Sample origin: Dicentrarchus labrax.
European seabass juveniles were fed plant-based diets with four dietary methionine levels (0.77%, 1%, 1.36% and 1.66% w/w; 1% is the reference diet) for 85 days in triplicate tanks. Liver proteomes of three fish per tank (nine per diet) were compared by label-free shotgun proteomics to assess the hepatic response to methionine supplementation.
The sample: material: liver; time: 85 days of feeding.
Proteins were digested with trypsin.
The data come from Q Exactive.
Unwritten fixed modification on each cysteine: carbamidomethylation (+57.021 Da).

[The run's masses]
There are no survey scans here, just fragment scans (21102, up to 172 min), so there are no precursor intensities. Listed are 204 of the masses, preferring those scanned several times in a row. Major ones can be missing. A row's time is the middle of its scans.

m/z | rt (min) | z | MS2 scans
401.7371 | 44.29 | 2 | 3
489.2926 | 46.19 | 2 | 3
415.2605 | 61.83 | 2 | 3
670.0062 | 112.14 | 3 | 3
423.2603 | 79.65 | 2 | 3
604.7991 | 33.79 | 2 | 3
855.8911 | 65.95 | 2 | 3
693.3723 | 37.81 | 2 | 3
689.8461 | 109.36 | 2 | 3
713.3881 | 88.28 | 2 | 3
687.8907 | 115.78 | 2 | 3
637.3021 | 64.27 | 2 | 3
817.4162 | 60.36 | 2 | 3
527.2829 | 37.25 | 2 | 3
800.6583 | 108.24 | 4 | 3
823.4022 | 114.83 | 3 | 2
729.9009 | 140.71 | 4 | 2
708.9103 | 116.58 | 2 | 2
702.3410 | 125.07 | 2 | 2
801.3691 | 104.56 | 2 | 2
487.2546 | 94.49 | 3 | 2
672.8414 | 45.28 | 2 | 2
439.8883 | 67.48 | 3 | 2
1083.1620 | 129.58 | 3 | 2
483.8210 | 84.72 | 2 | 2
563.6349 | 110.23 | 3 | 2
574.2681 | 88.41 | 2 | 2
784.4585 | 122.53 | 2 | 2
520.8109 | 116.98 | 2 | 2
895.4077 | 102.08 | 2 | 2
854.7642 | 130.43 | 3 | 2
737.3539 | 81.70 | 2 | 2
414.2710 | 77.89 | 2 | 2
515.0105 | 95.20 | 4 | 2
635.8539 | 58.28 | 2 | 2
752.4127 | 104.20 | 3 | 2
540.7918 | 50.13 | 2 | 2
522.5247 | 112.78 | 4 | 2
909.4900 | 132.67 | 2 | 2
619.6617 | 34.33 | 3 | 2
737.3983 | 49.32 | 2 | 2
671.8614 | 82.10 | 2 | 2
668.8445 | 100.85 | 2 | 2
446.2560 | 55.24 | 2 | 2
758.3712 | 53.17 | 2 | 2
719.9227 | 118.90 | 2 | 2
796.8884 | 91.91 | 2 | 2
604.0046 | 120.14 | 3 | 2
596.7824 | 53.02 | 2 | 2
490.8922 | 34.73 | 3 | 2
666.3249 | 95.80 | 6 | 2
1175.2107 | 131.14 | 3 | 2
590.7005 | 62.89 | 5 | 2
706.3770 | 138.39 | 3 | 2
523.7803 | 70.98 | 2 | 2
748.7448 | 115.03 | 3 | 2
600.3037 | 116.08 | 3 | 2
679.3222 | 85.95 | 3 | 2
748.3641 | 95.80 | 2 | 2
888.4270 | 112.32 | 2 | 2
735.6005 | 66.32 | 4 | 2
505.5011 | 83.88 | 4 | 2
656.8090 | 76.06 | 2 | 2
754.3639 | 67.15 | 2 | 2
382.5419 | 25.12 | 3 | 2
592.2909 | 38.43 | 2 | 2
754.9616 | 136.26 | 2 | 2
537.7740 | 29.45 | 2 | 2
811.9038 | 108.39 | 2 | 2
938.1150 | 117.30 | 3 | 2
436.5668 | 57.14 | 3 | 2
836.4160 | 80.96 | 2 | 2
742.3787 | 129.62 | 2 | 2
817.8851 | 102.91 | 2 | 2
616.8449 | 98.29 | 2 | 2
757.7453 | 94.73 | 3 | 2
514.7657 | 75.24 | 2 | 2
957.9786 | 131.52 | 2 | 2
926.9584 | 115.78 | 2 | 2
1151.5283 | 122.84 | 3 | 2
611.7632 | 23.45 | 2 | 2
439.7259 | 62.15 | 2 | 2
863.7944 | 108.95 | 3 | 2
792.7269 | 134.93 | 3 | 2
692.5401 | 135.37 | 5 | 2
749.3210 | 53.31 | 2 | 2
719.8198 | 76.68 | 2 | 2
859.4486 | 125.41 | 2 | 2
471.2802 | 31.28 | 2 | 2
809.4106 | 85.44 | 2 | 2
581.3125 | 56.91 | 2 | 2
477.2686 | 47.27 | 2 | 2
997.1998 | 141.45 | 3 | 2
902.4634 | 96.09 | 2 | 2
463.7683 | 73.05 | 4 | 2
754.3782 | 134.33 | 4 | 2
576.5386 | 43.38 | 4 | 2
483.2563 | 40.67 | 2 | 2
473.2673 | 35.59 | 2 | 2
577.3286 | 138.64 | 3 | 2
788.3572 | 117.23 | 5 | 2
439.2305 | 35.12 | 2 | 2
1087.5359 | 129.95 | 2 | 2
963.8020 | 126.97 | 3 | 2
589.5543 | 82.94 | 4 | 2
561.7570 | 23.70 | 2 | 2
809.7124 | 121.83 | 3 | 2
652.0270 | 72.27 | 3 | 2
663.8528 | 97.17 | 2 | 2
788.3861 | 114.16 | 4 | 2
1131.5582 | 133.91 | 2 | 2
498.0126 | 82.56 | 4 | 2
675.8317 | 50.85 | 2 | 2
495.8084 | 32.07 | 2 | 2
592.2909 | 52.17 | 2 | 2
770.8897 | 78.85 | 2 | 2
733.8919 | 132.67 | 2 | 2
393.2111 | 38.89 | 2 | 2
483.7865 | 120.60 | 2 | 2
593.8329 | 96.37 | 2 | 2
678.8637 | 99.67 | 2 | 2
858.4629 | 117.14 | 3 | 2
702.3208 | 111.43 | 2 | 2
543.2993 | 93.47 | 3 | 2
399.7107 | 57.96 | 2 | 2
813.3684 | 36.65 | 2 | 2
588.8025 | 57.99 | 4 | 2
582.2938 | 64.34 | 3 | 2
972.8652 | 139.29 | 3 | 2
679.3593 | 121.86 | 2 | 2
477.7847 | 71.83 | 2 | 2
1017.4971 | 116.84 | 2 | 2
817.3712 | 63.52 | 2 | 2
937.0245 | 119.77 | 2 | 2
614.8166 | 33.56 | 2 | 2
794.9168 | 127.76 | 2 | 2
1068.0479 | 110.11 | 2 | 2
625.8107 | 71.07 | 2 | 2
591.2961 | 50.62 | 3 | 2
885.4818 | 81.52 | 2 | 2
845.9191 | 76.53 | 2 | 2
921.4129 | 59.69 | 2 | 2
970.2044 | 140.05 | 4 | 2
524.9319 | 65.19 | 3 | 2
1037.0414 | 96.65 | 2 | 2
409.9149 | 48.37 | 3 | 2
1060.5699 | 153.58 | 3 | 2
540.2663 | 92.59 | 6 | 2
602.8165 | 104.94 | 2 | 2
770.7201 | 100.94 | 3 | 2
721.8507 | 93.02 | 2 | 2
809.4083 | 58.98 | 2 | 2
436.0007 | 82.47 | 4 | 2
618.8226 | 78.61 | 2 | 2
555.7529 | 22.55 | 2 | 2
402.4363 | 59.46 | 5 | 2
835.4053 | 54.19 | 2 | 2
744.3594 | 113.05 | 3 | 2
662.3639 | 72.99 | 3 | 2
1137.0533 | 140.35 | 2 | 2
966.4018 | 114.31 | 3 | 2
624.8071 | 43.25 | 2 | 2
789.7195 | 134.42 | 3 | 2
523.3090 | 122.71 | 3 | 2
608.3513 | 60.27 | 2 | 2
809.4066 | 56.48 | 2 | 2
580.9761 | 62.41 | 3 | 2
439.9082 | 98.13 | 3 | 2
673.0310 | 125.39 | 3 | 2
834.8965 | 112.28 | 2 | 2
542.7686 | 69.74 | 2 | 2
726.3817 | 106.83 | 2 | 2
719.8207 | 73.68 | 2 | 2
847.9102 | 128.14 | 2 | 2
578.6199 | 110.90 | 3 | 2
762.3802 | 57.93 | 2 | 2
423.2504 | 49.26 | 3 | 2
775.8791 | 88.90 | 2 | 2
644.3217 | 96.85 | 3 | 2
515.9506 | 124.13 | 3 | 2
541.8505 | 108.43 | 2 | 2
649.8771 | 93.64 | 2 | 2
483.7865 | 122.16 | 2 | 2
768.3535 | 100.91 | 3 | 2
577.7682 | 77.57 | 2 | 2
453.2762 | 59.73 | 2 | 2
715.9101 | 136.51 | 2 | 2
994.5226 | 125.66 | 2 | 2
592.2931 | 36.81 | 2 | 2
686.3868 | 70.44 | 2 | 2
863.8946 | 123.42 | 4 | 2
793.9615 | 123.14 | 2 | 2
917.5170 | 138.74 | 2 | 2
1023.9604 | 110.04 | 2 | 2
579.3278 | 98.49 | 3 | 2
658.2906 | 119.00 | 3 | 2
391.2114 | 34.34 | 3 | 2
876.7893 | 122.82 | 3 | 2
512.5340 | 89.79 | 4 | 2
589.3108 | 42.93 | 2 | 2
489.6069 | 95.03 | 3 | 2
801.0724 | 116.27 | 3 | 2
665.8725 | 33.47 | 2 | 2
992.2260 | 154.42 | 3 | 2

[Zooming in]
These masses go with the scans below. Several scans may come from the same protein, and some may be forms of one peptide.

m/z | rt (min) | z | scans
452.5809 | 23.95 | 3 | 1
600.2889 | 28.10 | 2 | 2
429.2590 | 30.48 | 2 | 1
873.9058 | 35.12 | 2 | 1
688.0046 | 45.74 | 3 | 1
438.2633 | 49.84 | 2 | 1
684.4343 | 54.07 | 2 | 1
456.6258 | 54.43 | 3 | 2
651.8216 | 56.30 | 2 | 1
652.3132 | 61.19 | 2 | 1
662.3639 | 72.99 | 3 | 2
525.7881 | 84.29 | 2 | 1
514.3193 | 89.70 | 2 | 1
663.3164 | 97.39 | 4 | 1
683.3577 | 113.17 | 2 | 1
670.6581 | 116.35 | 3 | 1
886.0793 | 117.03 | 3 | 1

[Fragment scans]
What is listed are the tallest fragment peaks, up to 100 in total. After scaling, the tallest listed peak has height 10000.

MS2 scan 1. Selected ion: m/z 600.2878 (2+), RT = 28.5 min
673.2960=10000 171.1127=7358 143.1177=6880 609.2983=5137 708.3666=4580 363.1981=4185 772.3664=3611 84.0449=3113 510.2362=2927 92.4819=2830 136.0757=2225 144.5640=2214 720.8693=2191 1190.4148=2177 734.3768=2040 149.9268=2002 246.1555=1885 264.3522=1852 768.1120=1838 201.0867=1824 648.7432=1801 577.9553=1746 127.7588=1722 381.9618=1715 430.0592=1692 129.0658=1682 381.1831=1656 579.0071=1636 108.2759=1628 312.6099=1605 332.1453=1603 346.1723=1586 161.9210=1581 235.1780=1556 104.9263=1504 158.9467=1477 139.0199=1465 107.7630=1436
What each peak is:
  84.0449 E-H2O immonium
  136.0757 Y immonium
  143.1177 a2
  171.1127 b2
  346.1723 y3-NH3
  363.1981 y3
  510.2362 y4
  609.2983 y5-CH4SO
  673.2960 y5
  708.3666 y6-CH4SO
  772.3664 y6
Interpretation: VAEQVYM(+15.99)STR (secure)

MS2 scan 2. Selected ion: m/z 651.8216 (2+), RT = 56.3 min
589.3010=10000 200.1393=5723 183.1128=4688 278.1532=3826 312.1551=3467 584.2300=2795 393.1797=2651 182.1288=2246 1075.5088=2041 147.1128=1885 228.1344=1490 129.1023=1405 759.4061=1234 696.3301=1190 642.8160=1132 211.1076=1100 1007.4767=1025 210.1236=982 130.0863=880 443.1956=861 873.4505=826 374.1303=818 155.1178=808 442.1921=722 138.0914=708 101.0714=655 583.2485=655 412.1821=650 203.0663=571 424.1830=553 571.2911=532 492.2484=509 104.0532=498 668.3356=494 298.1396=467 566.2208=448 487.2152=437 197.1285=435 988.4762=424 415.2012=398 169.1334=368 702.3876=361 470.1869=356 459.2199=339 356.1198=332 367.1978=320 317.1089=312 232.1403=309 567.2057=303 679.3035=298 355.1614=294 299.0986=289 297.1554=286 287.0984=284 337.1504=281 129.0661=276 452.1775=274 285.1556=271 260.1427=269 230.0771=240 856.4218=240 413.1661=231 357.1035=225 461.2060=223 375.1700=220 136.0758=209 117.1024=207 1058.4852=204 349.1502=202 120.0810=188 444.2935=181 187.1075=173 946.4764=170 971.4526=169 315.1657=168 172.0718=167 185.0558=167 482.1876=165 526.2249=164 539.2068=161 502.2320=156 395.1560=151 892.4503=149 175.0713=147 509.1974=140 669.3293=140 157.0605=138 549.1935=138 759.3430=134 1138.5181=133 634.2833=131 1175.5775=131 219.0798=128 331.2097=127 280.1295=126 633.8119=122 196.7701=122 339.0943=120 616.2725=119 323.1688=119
What each peak is:
  101.0714 a1
  104.0532 M immonium
  129.1023 y1-H2O
  130.0863 y1-NH3
  147.1128 y1
  169.1334 PV-CO internal
  172.0718 NG internal
  175.0713 SD-CO internal
  185.0558 SD-H2O internal
  187.1075 VS internal
  197.1285 PV internal
  200.1393 a2
  203.0663 SD internal
  210.1236 b2-H2O
  211.1076 b2-NH3
  228.1344 b2
  230.0771 DN internal
  260.1427 y2-H2O
  278.1532 y2
  285.1556 NGL internal
  287.0984 DNG internal
  297.1554 b3-H2O
  298.1396 b3-NH3
  299.0986 SDN-H2O internal
  312.1551 PVD internal
  315.1657 b3
  317.1089 SDN internal
  374.1303 SDNG internal
  375.1700 y3-H2O
  393.1797 y3
  412.1821 b4-H2O
  413.1661 b4-NH3
  443.1956 PVDM internal
  492.2484 y4
  526.2249 b5-H2O
  571.2911 y5-H2O
  583.2485 b6-H2O
  584.2300 b6-NH3
  589.3010 y5
  642.8160 prec-H2O²⁺
  696.3301 b7-H2O
  702.3876 y6
  759.4061 y7
  856.4218 y8-NH3
  873.4505 y8
  892.4503 b9-H2O
  971.4526 y9-NH3
  988.4762 y9
  1007.4767 b10-H2O
  1058.4852 y10-NH3
  1075.5088 y10
  1138.5181 b11-H2O
Interpretation: QVSDNGLPVDMK (secure)

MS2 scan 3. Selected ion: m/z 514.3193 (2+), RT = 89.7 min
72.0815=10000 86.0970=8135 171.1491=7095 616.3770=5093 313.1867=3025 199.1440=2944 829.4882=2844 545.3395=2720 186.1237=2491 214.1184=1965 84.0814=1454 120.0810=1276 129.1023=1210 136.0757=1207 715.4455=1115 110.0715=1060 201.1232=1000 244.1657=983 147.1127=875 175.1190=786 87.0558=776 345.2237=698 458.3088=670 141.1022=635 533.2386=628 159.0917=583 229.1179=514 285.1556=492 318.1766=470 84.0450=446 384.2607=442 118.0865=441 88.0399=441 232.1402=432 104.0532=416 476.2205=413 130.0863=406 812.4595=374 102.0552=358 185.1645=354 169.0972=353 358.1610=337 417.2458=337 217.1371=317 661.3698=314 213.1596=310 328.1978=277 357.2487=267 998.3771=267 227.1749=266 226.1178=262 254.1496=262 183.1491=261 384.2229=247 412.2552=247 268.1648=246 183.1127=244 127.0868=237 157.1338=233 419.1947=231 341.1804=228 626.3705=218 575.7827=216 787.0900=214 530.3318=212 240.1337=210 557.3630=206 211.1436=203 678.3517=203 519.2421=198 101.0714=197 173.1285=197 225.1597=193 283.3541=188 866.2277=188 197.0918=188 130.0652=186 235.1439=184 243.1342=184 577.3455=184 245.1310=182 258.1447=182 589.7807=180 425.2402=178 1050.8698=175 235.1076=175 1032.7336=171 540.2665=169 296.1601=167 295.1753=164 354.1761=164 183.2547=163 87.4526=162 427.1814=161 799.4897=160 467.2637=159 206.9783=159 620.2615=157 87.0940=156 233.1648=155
What each peak is:
  72.0815 V immonium
  86.0970 L/I immonium
  87.0558 N immonium
  171.1491 a2
  173.1285 SI-CO internal
  175.1190 y1
  183.1127 SI-H2O internal
  186.1237 VN-CO internal
  199.1440 b2
  201.1232 SI internal
  214.1184 VN internal
  227.1749 IL internal
  232.1402 y2
  240.1337 VAS-H2O internal
  258.1447 VAS internal
  285.1556 NVA internal
  295.1753 b3-H2O
  296.1601 b3-NH3
  313.1867 b3
  328.1978 y3-NH3
  345.2237 y3
  384.2229 VNVA internal
  384.2607 a4
  412.2552 b4
  458.3088 y4
  545.3395 y5
  616.3770 y6
  715.4455 y7
  812.4595 y8-NH3
  829.4882 y8
Interpretation: VVNVASILGR (probable)

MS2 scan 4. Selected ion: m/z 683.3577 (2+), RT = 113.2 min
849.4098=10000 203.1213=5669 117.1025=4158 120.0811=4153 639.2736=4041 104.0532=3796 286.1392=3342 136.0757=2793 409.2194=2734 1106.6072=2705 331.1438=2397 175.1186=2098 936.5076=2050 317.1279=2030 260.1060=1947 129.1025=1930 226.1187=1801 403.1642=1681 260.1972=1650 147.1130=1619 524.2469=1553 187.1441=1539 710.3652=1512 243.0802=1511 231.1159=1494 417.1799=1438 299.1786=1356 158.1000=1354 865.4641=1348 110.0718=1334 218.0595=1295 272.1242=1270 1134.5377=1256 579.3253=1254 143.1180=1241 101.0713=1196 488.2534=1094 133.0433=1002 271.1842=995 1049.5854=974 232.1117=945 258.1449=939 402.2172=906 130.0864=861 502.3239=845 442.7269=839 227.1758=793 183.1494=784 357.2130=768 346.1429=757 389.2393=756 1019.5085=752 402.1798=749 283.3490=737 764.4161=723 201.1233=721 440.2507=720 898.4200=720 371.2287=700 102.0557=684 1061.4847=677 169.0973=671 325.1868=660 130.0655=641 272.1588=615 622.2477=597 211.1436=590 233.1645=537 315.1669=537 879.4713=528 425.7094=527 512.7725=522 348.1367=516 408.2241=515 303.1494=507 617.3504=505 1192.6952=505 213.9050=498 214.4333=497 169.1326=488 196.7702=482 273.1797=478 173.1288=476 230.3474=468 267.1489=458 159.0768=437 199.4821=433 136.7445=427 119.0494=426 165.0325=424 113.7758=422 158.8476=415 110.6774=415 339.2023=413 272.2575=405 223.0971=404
What each peak is:
  102.0557 E immonium
  120.0811 F immonium
  129.1025 y1-H2O
  130.0864 y1-NH3
  133.0433 C(cam) immonium
  147.1130 y1
  232.1117 a2
  260.1060 b2
  260.1972 y2
  317.1279 b3
  371.2287 y3-H2O
  389.2393 y3
  502.3239 y4
  617.3504 y5
  764.4161 y6
  865.4641 y7
  936.5076 y8
  1049.5854 y9
  1106.6072 y10
Interpretation: VCGLATFDIELK (secure)

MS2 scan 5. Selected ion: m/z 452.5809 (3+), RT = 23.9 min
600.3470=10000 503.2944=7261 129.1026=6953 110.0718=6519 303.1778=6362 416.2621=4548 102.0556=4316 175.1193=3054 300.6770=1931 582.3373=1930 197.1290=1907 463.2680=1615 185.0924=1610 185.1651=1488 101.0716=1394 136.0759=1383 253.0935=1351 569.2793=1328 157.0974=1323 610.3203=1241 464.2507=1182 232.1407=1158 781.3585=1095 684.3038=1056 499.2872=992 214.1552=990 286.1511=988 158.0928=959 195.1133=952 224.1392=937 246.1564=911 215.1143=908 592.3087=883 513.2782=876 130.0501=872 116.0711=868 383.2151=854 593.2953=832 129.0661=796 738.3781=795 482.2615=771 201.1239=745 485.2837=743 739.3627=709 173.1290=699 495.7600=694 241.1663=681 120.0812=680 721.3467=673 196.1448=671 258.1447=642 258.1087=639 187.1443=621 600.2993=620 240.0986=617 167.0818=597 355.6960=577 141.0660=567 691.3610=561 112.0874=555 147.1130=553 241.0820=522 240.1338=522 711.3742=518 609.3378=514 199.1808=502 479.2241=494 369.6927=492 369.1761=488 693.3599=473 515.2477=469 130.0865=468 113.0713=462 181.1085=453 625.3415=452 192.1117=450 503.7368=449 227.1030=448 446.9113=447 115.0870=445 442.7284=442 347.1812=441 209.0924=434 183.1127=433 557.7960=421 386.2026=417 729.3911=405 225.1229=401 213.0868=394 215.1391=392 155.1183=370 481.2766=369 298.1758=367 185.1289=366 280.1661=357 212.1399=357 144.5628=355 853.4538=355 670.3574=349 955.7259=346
What each peak is:
  101.0716 a1
  102.0556 E immonium
  112.0874 R-NH3 immonium
  129.0661 AG internal
  157.0974 PS-CO internal
  158.0928 y1-NH3
  167.0818 PS-H2O internal
  173.1290 SI-CO internal
  175.1193 y1
  183.1127 SI-H2O internal
  185.0924 PS internal
  185.1289 IA internal
  201.1239 SI internal
  209.0924 EP-H2O internal
  214.1552 a2
  215.1143 y2-NH3
  224.1392 b2-H2O
  225.1229 b2-NH3
  227.1030 EP internal
  232.1407 y2
  240.0986 EQ-H2O internal
  240.1338 KE-H2O internal
  258.1087 EQ internal
  258.1447 KE internal
  280.1661 PSI-H2O internal
  286.1511 y3-NH3
  298.1758 PSI internal
  300.6770 y6²⁺
  303.1778 y3
  369.6927 b6-H2O²⁺
  386.2026 KEQ internal
  416.2621 y4
  481.2766 b4-H2O
  482.2615 b4-NH3
  485.2837 y5-H2O
  499.2872 b4
  503.2944 y5
  515.2477 KEQE internal
  557.7960 y10²⁺
  582.3373 y6-H2O
  600.3470 y6
  609.3378 b5-H2O
  610.3203 b5-NH3
  711.3742 y7-H2O
  729.3911 y7
  738.3781 b6-H2O
  739.3627 b6-NH3
Interpretation: QLKEQEPSIAGR (secure)
Probably mixed in: HDLSGRPLNIKEDPDGEHAR [z=5] - y2 246.1564, b2 253.0935, y3 383.2151, y5 569.2793, y6 684.3038, y7 781.3585

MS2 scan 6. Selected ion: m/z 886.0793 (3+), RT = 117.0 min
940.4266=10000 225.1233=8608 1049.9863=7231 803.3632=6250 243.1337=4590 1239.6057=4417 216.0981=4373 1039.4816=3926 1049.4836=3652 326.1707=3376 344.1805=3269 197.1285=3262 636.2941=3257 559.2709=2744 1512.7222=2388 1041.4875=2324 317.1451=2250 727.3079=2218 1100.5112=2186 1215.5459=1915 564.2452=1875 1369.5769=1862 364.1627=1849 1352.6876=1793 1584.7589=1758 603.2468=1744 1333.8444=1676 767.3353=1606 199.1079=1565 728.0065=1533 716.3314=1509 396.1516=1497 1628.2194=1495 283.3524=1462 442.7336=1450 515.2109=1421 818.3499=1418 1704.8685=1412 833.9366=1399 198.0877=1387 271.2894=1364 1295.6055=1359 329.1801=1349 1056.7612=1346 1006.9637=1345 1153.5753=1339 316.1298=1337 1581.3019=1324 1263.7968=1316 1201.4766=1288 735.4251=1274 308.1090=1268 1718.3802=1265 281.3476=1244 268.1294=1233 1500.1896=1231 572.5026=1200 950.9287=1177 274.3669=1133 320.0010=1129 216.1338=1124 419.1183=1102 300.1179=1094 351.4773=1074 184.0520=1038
What each peak is:
  198.0877 TN-H2O internal
  199.1079 TP internal
  216.0981 TN internal
  225.1233 b2-H2O
  243.1337 b2
  317.1451 TNT internal
  326.1707 b3-H2O
  329.1801 ITN internal
  344.1805 b3
  515.2109 PTSND internal
  559.2709 b5
  603.2468 y4
  716.3314 y5
  803.3632 y6
  940.4266 y7
  1039.4816 y8
  1049.4836 y18²⁺
  1049.9863 y18²⁺ M+1
  1239.6057 y10
  1352.6876 y11
  1512.7222 y12
Interpretation: (+42.01)-SITNTPTSNDACLSIVHSLMCHR (secure)

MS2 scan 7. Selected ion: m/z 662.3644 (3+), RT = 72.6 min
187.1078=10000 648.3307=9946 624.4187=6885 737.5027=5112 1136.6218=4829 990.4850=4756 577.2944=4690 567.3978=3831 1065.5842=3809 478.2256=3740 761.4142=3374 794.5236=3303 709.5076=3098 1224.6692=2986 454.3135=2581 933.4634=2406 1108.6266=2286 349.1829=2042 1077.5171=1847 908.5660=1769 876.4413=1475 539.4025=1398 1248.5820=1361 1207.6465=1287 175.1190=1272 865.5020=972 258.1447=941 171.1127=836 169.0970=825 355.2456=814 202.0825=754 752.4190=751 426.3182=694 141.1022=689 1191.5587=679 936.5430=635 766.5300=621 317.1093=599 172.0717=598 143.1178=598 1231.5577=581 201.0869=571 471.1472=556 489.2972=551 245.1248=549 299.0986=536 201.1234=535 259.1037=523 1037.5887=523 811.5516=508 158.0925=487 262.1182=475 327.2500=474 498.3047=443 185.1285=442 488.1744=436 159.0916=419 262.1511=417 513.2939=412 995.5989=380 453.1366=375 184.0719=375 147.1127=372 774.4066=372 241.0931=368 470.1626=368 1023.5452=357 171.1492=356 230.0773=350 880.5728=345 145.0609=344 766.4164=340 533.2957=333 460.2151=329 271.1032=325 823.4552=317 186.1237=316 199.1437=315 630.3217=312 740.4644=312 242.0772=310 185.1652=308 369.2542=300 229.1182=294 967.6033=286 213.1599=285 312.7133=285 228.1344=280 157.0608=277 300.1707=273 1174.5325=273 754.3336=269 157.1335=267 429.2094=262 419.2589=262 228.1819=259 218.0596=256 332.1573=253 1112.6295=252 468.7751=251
What each peak is:
  143.1178 IG-CO internal
  145.0609 SG internal
  157.1335 IA-CO internal
  158.0925 y1-NH3
  171.1127 IG internal
  171.1492 VV-CO internal
  172.0717 GN internal
  175.1190 y1
  184.0719 NS-H2O internal
  185.1285 IA internal
  185.1652 VI-CO internal
  199.1437 VV internal
  201.1234 DI-CO internal
  202.0825 NS internal
  213.1599 VI internal
  228.1344 GIG internal
  228.1819 a2
  229.1182 DI internal
  230.0773 GGD internal
  241.0931 GNS-H2O internal
  245.1248 y2-NH3
  259.1037 GNS internal
  262.1511 y2
  312.7133 b6²⁺
  317.1093 SGGD internal
  327.2500 a3
  332.1573 y3-NH3
  349.1829 y3
  355.2456 b3
  369.2542 b7²⁺
  426.3182 a4
  454.3135 b4
  460.2151 y4-H2O
  478.2256 y4
  489.2972 b10-H2O²⁺
  498.3047 b10²⁺
  539.4025 a5
  567.3978 b5
  577.2944 y5
  624.4187 b6
  630.3217 y6-H2O
  648.3307 y6
  709.5076 a7
  737.5027 b7
  761.4142 y7
  766.5300 a8
  794.5236 b8
  876.4413 y8
  880.5728 a9
  908.5660 b9
  933.4634 y9
  967.6033 a10
  990.4850 y10
  995.5989 b10
  1077.5171 y11
  1174.5325 y12-NH3
  1191.5587 y12
  1207.6465 b13-NH3
  1224.6692 b13
  1231.5577 y13-NH3
  1248.5820 y13
Interpretation: RVVVIGIGNSGGDIAVESSR (secure)

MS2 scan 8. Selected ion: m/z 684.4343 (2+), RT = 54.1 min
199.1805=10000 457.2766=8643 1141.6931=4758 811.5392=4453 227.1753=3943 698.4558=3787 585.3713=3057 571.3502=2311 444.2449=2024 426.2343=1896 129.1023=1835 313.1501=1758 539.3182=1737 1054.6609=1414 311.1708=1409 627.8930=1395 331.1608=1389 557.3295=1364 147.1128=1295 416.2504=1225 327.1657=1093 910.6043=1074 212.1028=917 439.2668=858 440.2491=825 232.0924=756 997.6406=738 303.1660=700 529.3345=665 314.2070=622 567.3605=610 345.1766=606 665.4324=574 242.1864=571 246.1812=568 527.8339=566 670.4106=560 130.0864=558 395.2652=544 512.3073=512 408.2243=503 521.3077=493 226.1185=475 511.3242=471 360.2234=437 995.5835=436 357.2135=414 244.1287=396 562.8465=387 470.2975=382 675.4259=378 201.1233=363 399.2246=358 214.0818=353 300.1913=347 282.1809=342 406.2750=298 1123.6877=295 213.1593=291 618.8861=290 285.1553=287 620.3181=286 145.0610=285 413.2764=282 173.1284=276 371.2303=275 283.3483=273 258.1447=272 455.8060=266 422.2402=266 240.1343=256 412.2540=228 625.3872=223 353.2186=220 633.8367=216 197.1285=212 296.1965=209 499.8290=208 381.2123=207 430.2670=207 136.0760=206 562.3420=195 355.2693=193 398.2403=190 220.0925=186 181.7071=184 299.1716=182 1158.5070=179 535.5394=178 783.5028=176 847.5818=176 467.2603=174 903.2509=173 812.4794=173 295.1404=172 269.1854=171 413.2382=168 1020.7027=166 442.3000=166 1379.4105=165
What each peak is:
  129.1023 y1-H2O
  130.0864 y1-NH3
  145.0610 SG internal
  147.1128 y1
  173.1284 LS-CO internal
  199.1805 a2
  201.1233 LS internal
  212.1028 PN internal
  213.1593 VI internal
  214.0818 SGS-H2O internal
  226.1185 GSV-H2O internal
  227.1753 b2
  232.0924 SGS internal
  240.1343 LSG-H2O internal
  242.1864 LK internal
  244.1287 GSV internal
  246.1812 y2
  258.1447 LSG internal
  282.1809 SVI-H2O internal
  296.1965 b3-H2O
  300.1913 SVI internal
  311.1708 PNV internal
  314.2070 b3
  331.1608 SGSV internal
  345.1766 LSGS internal
  353.2186 b4-H2O
  355.2693 ILK internal
  357.2135 GSVI internal
  360.2234 y3
  371.2303 b4
  406.2750 y7²⁺
  413.2764 SVIL internal
  439.2668 y4-H2O
  440.2491 b5-H2O
  455.8060 y8²⁺
  457.2766 y4
  527.8339 y10²⁺
  529.3345 a6
  539.3182 b6-H2O
  557.3295 b6
  562.3420 y11-H2O²⁺
  571.3502 y11²⁺
  585.3713 y5
  618.8861 y12-H2O²⁺
  627.8930 y12²⁺
  670.4106 b7
  675.4259 prec-H2O²⁺
  698.4558 y6
  783.5028 b8
  811.5392 y7
  910.6043 y8
  997.6406 y9
  1054.6609 y10
  1123.6877 y11-H2O
  1141.6931 y11
Interpretation: ILSGSVILKPNVK (secure)

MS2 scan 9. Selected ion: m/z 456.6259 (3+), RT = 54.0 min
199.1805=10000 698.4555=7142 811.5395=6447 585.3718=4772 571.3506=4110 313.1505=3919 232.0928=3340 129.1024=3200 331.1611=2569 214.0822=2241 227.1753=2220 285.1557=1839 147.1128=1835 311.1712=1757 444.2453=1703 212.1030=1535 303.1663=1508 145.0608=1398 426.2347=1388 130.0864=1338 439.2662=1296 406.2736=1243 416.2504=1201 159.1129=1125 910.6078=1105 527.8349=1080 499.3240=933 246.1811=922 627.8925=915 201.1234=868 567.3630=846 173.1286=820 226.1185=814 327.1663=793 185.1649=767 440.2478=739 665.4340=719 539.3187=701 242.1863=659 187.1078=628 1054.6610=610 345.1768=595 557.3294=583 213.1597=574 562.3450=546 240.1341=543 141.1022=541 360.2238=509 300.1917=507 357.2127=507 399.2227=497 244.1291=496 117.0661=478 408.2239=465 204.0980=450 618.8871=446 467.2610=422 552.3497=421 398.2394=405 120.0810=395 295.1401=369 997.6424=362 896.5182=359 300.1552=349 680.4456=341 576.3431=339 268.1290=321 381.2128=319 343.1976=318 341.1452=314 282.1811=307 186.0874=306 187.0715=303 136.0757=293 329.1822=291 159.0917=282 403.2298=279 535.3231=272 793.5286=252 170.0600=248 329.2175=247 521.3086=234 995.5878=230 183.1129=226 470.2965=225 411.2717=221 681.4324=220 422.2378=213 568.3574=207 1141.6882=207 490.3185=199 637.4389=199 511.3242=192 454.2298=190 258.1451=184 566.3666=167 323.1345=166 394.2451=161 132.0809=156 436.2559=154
Same neutral mass as scan 8, at another charge and at about the same time. Recurring here: that scan's y7²⁺, y8, y9, y10, y10²⁺, y11, y11²⁺ and y12²⁺.
What each peak is:
  117.0661 SG-CO internal
  129.1024 y1-H2O
  130.0864 y1-NH3
  145.0608 SG internal
  147.1128 y1
  159.1129 SV-CO internal
  173.1286 LS-CO internal
  183.1129 LS-H2O internal
  185.1649 VI-CO internal
  187.1078 SV internal
  199.1805 a2
  201.1234 LS internal
  212.1030 PN internal
  213.1597 VI internal
  214.0822 SGS-H2O internal
  226.1185 GSV-H2O internal
  227.1753 b2
  232.0928 SGS internal
  240.1341 LSG-H2O internal
  242.1863 LK internal
  244.1291 GSV internal
  246.1811 y2
  258.1451 LSG internal
  282.1811 SVI-H2O internal
  300.1917 SVI internal
  311.1712 PNV internal
  331.1611 SGSV internal
  343.1976 y3-NH3
  345.1768 LSGS internal
  357.2127 GSVI internal
  360.2238 y3
  406.2736 y7²⁺
  439.2662 y4-H2O
  440.2478 b5-H2O
  490.3185 y9-H2O²⁺
  499.3240 y9²⁺
  527.8349 y10²⁺
  539.3187 b6-H2O
  557.3294 b6
  562.3450 y11-H2O²⁺
  571.3506 y11²⁺
  585.3718 y5
  618.8871 y12-H2O²⁺
  627.8925 y12²⁺
  681.4324 y6-NH3
  698.4555 y6
  811.5395 y7
  910.6078 y8
  997.6424 y9
  1054.6610 y10
  1141.6882 y11
Interpretation: ILSGSVILKPNVK (secure)

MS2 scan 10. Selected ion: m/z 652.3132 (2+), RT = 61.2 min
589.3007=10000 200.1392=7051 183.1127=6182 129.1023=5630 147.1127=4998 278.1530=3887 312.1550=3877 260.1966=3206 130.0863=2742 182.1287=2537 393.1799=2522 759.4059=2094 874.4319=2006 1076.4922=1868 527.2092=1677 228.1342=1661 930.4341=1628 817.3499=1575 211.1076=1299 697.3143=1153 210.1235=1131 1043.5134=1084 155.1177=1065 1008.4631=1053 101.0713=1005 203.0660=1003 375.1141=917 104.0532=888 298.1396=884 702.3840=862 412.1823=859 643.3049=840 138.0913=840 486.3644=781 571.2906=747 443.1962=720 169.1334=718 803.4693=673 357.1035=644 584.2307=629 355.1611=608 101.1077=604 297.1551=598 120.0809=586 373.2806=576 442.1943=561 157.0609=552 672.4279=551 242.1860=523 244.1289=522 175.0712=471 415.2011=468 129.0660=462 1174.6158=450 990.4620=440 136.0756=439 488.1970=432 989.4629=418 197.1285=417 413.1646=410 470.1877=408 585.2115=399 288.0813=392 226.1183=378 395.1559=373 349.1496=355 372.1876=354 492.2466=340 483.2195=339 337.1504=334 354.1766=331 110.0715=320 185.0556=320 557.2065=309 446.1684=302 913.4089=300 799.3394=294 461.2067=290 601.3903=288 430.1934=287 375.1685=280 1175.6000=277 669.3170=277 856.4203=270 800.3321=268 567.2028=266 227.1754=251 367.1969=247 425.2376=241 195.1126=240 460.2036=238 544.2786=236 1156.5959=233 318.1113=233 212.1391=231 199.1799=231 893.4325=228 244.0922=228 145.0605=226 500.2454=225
Relative to scan 2, this peptide measures about 0.98 Da heavier. Recurring here: scan 2's b2, y1, y2, y3, y4, y5, y6 and y7. Moved by the same mass: that scan's y8 to 874.4319, y9 to 989.4629, y10 to 1076.4922.
What each peak is:
  101.0713 a1
  101.1077 K immonium
  104.0532 M immonium
  129.1023 y1-H2O
  130.0863 y1-NH3
  147.1127 y1
  169.1334 PV-CO internal
  175.0712 SD-CO internal
  185.0556 SD-H2O internal
  197.1285 PV internal
  200.1392 a2
  203.0660 SD internal
  210.1235 b2-H2O
  211.1076 b2-NH3
  228.1342 b2
  278.1530 y2
  288.0813 DN(+0.98)G internal
  297.1551 b3-H2O
  298.1396 b3-NH3
  312.1550 PVD internal
  375.1141 SDN(+0.98)G internal
  375.1685 y3-H2O
  393.1799 y3
  412.1823 b4-H2O
  413.1646 b4-NH3
  425.2376 LPVD internal
  430.1934 b4
  443.1962 PVDM internal
  492.2466 y4
  527.2092 b5-H2O
  571.2906 y5-H2O
  584.2307 b6-H2O
  585.2115 b6-NH3
  589.3007 y5
  643.3049 prec-H2O²⁺
  697.3143 b7-H2O
  702.3840 y6
  759.4059 y7
  856.4203 y8-H2O
  874.4319 y8
  893.4325 b9-H2O
  989.4629 y9
  990.4620 y9 M+1
  1008.4631 b10-H2O
  1076.4922 y10
Interpretation: QVSDN(+0.98)GLPVDMK (secure)

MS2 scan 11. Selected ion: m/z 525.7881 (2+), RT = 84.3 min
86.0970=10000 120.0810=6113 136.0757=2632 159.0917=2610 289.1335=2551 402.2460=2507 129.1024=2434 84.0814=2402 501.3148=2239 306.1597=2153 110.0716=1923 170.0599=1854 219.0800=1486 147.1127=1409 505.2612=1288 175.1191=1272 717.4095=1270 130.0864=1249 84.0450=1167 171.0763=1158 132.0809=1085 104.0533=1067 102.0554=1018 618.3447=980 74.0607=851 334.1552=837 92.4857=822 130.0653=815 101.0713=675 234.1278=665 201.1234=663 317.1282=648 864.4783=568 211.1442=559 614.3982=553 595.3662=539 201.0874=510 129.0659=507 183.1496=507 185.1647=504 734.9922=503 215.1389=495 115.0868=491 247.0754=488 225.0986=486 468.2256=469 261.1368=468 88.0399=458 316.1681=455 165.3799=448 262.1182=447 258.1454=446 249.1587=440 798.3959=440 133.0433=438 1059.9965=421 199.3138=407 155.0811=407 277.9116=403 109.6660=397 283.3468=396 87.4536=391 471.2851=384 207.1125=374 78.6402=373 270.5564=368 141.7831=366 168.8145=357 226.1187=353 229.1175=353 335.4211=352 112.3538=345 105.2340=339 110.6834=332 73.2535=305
What each peak is:
  74.0607 T immonium
  84.0450 E-H2O immonium
  84.0814 K-NH3 immonium
  86.0970 L/I immonium
  101.0713 Q immonium
  102.0554 E immonium
  120.0810 F immonium
  129.1024 y1-H2O
  130.0864 y1-NH3
  147.1127 y1
  159.0917 W immonium
  258.1454 y2-H2O
  306.1597 a2
  334.1552 b2
  505.2612 y4
  618.3447 y5
  717.4095 y6
  864.4783 y7
Interpretation: WFVLTQEK (probable)

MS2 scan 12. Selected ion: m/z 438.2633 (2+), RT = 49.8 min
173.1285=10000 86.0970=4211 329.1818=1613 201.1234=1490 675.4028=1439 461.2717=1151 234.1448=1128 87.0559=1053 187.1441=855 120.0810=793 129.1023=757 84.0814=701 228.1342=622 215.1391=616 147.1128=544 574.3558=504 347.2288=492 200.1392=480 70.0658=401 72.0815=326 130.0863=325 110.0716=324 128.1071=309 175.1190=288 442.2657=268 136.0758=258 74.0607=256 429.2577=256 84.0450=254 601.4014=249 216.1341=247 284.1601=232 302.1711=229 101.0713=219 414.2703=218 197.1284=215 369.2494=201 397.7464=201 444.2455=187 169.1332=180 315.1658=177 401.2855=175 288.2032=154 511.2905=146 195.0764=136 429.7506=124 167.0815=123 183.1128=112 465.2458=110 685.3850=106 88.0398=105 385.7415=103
What each peak is:
  74.0607 T immonium
  84.0814 K-NH3 immonium
  86.0970 L/I immonium
  87.0559 N immonium
  129.1023 y1-H2O
  130.0863 y1-NH3
  147.1128 y1
  173.1285 a2
  183.1128 b2-H2O
  187.1441 LT-CO internal
  197.1284 LT-H2O internal
  200.1392 IN-CO internal
  201.1234 b2
  215.1391 LT internal
  216.1341 y2-H2O
  228.1342 IN internal
  234.1448 y2
  284.1601 b3-H2O
  302.1711 b3
  315.1658 NIS internal
  329.1818 TIN internal
  347.2288 y3
  385.7415 y7-H2O²⁺
  429.2577 prec-H2O²⁺
  429.7506 prec-NH3²⁺
  442.2657 LTIN internal
  444.2455 y4-NH3
  461.2717 y4
  511.2905 b5-H2O
  574.3558 y5
  675.4028 y6
Interpretation: SLTINISK (probable); else LSTINISK (outside chance)
The fragments do not clearly separate these candidates.

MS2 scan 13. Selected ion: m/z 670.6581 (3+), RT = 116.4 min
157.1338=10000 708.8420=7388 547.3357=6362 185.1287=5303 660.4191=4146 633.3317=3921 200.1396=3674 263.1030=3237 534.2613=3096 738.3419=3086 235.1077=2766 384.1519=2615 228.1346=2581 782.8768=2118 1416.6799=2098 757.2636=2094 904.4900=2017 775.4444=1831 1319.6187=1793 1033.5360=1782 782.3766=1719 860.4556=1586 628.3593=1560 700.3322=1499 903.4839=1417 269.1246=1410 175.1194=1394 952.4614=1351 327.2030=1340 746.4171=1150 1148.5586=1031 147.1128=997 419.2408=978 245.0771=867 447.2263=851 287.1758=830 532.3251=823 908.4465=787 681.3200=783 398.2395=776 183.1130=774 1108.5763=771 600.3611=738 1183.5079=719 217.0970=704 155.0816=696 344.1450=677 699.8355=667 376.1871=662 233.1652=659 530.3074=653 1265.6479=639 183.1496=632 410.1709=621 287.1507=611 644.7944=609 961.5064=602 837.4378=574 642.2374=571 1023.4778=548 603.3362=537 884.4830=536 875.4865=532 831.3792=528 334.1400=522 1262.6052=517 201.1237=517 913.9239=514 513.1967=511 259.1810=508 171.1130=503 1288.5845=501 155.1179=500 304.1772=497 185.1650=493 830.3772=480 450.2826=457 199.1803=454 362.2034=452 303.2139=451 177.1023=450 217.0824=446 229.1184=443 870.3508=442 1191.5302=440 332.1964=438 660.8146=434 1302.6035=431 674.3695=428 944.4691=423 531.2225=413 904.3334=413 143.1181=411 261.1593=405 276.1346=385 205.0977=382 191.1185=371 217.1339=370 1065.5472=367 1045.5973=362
What each peak is:
  147.1128 y1
  155.0816 PG internal
  157.1338 a2
  185.1287 b2
  201.1237 DL-CO internal
  217.0824 DE-CO internal
  217.1339 y3-NH3²⁺
  229.1184 DL internal
  233.1652 LF-CO internal
  235.1077 FD-CO internal
  245.0771 DE internal
  261.1593 LF internal
  263.1030 FD internal
  269.1246 PGN internal
  303.2139 y2
  304.1772 FR internal
  332.1964 b3
  376.1871 LFD internal
  384.1519 PGND internal
  410.1709 FDF internal
  447.2263 b4
  450.2826 y3
  513.1967 PGNDE internal
  530.3074 y4-NH3
  547.3357 y4
  642.2374 PGNDEE internal
  660.4191 y5
  699.8355 y12-H2O²⁺
  700.3322 y12-NH3²⁺
  708.8420 y12²⁺
  775.4444 y6
  782.3766 y13²⁺
  782.8768 y13²⁺ M+1
  831.3792 y14-NH3²⁺
  904.4900 y7
  1033.5360 y8
  1148.5586 y9
  1262.6052 y10
  1302.6035 y11-NH3
  1319.6187 y11
  1416.6799 y12
Interpretation: ALFDFPGNDEEDLPFRK (secure)
Probably mixed in: NIVAVGAGFCDGLGFGDNTK [z=3] - b2 228.1346, b3 327.2030, y3 362.2034, b4 398.2395, y6 681.3200, y7 738.3419, y9 908.4465, y10 1023.4778, y11 1183.5079

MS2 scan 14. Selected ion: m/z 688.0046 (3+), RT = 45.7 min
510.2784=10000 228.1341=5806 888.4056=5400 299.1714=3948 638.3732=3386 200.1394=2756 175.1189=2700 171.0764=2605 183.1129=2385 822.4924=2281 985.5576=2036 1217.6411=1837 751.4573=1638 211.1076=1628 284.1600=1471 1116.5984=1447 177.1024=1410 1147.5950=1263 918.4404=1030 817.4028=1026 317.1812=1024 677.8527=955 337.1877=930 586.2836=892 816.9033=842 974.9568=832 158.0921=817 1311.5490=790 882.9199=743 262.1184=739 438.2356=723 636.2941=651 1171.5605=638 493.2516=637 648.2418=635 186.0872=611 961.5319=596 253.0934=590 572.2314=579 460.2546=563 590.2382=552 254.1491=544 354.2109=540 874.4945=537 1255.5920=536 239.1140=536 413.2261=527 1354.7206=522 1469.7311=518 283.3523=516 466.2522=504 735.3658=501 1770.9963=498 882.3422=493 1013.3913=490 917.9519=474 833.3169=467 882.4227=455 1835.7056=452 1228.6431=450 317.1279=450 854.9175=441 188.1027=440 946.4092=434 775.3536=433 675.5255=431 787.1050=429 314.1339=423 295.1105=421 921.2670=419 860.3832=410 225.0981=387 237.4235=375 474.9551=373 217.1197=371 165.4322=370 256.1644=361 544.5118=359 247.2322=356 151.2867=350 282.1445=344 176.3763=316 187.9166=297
What each peak is:
  158.0921 y1-NH3
  175.1189 y1
  186.0872 NA internal
  200.1394 a2
  211.1076 b2-NH3
  225.0981 DH-CO internal
  228.1341 b2
  239.1140 HT internal
  253.0934 DH internal
  282.1445 b3-NH3
  295.1105 MY internal
  299.1714 b3
  317.1279 NAM internal
  413.2261 y3
  493.2516 y4-NH3
  510.2784 y4
  638.3732 y5
  677.8527 y11²⁺
  735.3658 y12²⁺
  751.4573 y6
  816.9033 y13²⁺
  817.4028 y13²⁺ M+1
  822.4924 y7
  882.4227 y14²⁺
  882.9199 y14²⁺ M+1
  946.4092 b8
  974.9568 y16²⁺
  985.5576 y8
  1116.5984 y9
  1217.6411 y10
  1311.5490 b11
  1469.7311 y12
Interpretation: LNAMYDHTMYALKPTHR (secure)

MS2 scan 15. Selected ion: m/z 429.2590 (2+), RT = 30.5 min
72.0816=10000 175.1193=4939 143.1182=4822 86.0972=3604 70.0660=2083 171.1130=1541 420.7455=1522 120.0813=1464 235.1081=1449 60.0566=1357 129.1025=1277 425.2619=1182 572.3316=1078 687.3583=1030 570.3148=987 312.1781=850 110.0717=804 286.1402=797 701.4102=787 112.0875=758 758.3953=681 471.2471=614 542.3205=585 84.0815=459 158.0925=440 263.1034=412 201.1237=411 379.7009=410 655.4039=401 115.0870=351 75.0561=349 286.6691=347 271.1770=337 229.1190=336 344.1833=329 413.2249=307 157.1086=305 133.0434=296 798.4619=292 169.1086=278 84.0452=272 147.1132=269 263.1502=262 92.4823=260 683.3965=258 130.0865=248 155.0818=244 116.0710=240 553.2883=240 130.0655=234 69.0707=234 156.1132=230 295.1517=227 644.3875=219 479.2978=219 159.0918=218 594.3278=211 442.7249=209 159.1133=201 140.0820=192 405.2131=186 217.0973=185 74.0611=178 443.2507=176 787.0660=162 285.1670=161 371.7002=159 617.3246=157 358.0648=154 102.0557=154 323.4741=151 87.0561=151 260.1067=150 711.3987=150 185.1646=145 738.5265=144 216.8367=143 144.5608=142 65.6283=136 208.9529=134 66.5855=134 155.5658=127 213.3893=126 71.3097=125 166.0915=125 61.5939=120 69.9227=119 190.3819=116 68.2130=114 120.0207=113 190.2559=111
What each peak is:
  72.0816 V immonium
  86.0972 L/I immonium
  112.0875 R-NH3 immonium
  157.1086 y1-H2O
  158.0925 y1-NH3
  159.0918 W immonium
  175.1193 y1
  271.1770 y2-NH3
  285.1670 b3
  420.7455 prec-NH3²⁺
  443.2507 a4
  471.2471 b4
  542.3205 a5
  553.2883 b5-NH3
  570.3148 b5
  644.3875 y5
  655.4039 a6
  683.3965 b6
  701.4102 y6
Interpretation: RGAWVIR (secure)
Probably mixed in: VADFIHR [z=2] - b2 171.1130, b3 286.1402, y2 312.1781, y3 425.2619, y4 572.3316, y5 687.3583, y6 758.3953

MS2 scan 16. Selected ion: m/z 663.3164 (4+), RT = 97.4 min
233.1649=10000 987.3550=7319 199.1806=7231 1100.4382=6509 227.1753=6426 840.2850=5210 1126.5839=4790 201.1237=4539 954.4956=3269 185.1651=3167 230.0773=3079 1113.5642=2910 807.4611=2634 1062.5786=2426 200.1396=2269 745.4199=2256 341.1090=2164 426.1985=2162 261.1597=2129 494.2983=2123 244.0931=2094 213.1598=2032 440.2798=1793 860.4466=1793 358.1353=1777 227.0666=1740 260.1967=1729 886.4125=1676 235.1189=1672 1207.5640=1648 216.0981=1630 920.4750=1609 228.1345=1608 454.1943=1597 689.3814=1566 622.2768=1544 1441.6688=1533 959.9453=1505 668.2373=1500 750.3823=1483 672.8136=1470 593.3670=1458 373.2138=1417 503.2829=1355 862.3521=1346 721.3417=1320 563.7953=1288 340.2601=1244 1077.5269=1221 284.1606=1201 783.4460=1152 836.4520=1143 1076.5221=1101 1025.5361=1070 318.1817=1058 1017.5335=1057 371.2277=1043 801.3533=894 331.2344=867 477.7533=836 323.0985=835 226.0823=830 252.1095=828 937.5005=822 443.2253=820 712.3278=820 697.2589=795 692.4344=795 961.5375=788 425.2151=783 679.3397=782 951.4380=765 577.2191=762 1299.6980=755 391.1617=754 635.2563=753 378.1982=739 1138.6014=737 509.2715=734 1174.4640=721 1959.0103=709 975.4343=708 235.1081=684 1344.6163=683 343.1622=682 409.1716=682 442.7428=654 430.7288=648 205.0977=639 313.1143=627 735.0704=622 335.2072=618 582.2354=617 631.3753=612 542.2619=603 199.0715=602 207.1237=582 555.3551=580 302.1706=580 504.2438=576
What each peak is: -
Interpretation: none found
Seems to contain ions of: TVTAM(+15.99)DVVYALK [z=2] - b2 201.1237, y2 260.1967, b3 302.1706, y3 331.2344, y4 494.2983, y5 593.3670, y6 692.4344, y7 807.4611, y8 954.4956, y9 1025.5361, y10 1126.5839

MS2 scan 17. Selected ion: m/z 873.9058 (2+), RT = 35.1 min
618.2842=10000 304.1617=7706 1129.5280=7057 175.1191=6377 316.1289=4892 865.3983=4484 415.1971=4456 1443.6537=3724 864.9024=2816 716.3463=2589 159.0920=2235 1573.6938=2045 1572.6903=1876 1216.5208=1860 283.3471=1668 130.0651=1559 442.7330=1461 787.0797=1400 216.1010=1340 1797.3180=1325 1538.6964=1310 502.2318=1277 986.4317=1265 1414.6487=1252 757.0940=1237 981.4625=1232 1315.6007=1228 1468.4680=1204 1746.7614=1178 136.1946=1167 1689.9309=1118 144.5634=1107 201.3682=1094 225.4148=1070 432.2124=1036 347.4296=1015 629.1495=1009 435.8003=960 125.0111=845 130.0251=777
What each peak is:
  159.0920 W immonium
  175.1191 y1
  304.1617 y2
  316.1289 b2
  415.1971 b3
  502.2318 y8²⁺
  618.2842 y5
  716.3463 y12²⁺
  864.9024 prec-H2O²⁺
  865.3983 prec-NH3²⁺
  986.4317 y8-NH3
  1129.5280 b9
  1216.5208 y10-NH3
  1414.6487 y12-NH3
  1443.6537 b12
  1572.6903 b13
  1573.6938 b13 M+1
Interpretation: WEVVTENRDGQEER (probable)

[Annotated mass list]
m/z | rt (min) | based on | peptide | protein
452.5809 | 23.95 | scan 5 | QLKEQEPSIAGR | Flavin-containing monooxygenase (A0A8C4DID8)
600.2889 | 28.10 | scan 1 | VAEQVYM(+15.99)STR | Flavin-containing monooxygenase (A0A8C4DID8)
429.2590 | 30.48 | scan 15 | RGAWVIR | Flavin-containing monooxygenase (A0A8C4DID8)
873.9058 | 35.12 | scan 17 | WEVVTENRDGQEER | Flavin-containing monooxygenase (A0A8C4DID8)
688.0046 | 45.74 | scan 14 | LNAMYDHTMYALKPTHR | Flavin-containing monooxygenase (A0A8C4DID8)
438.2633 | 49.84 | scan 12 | SLTINISK | Flavin-containing monooxygenase (A0A8C4DID8)
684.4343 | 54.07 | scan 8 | ILSGSVILKPNVK | Flavin-containing monooxygenase (A0A8C4DID8)
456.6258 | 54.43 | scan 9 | ILSGSVILKPNVK | Flavin-containing monooxygenase (A0A8C4DID8)
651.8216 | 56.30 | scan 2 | QVSDNGLPVDMK | Flavin-containing monooxygenase (A0A8C4DID8)
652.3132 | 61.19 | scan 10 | QVSDN(+0.98)GLPVDMK | Flavin-containing monooxygenase (A0A8C4DID8)
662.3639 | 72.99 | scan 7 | RVVVIGIGNSGGDIAVESSR | Flavin-containing monooxygenase (A0A8C4DID8)
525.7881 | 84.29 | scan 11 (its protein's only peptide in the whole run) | WFVLTQEK | btk (rests on one peptide)
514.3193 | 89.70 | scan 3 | VVNVASILGR | rdh1
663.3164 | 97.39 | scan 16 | unlabelled | -
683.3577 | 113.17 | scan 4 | VCGLATFDIELK | denr
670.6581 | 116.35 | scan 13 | ALFDFPGNDEEDLPFRK | crk
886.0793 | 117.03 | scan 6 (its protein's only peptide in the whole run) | (+42.01)-SITNTPTSNDACLSIVHSLMCHR | Mothers against decapentaplegic homolog (A0A8C4HU62) (rests on one peptide)

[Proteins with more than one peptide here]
- Scans 1, 2, 5, 7, 8, 9, 10, 12, 14, 15 and 17: 9 peptides of Flavin-containing monooxygenase (LOC127350568, A0A8C4DID8). These scans cover residues 57-64, 125-138, 187-235, 261-277, 293-305 and 504-515 of its 553 residues.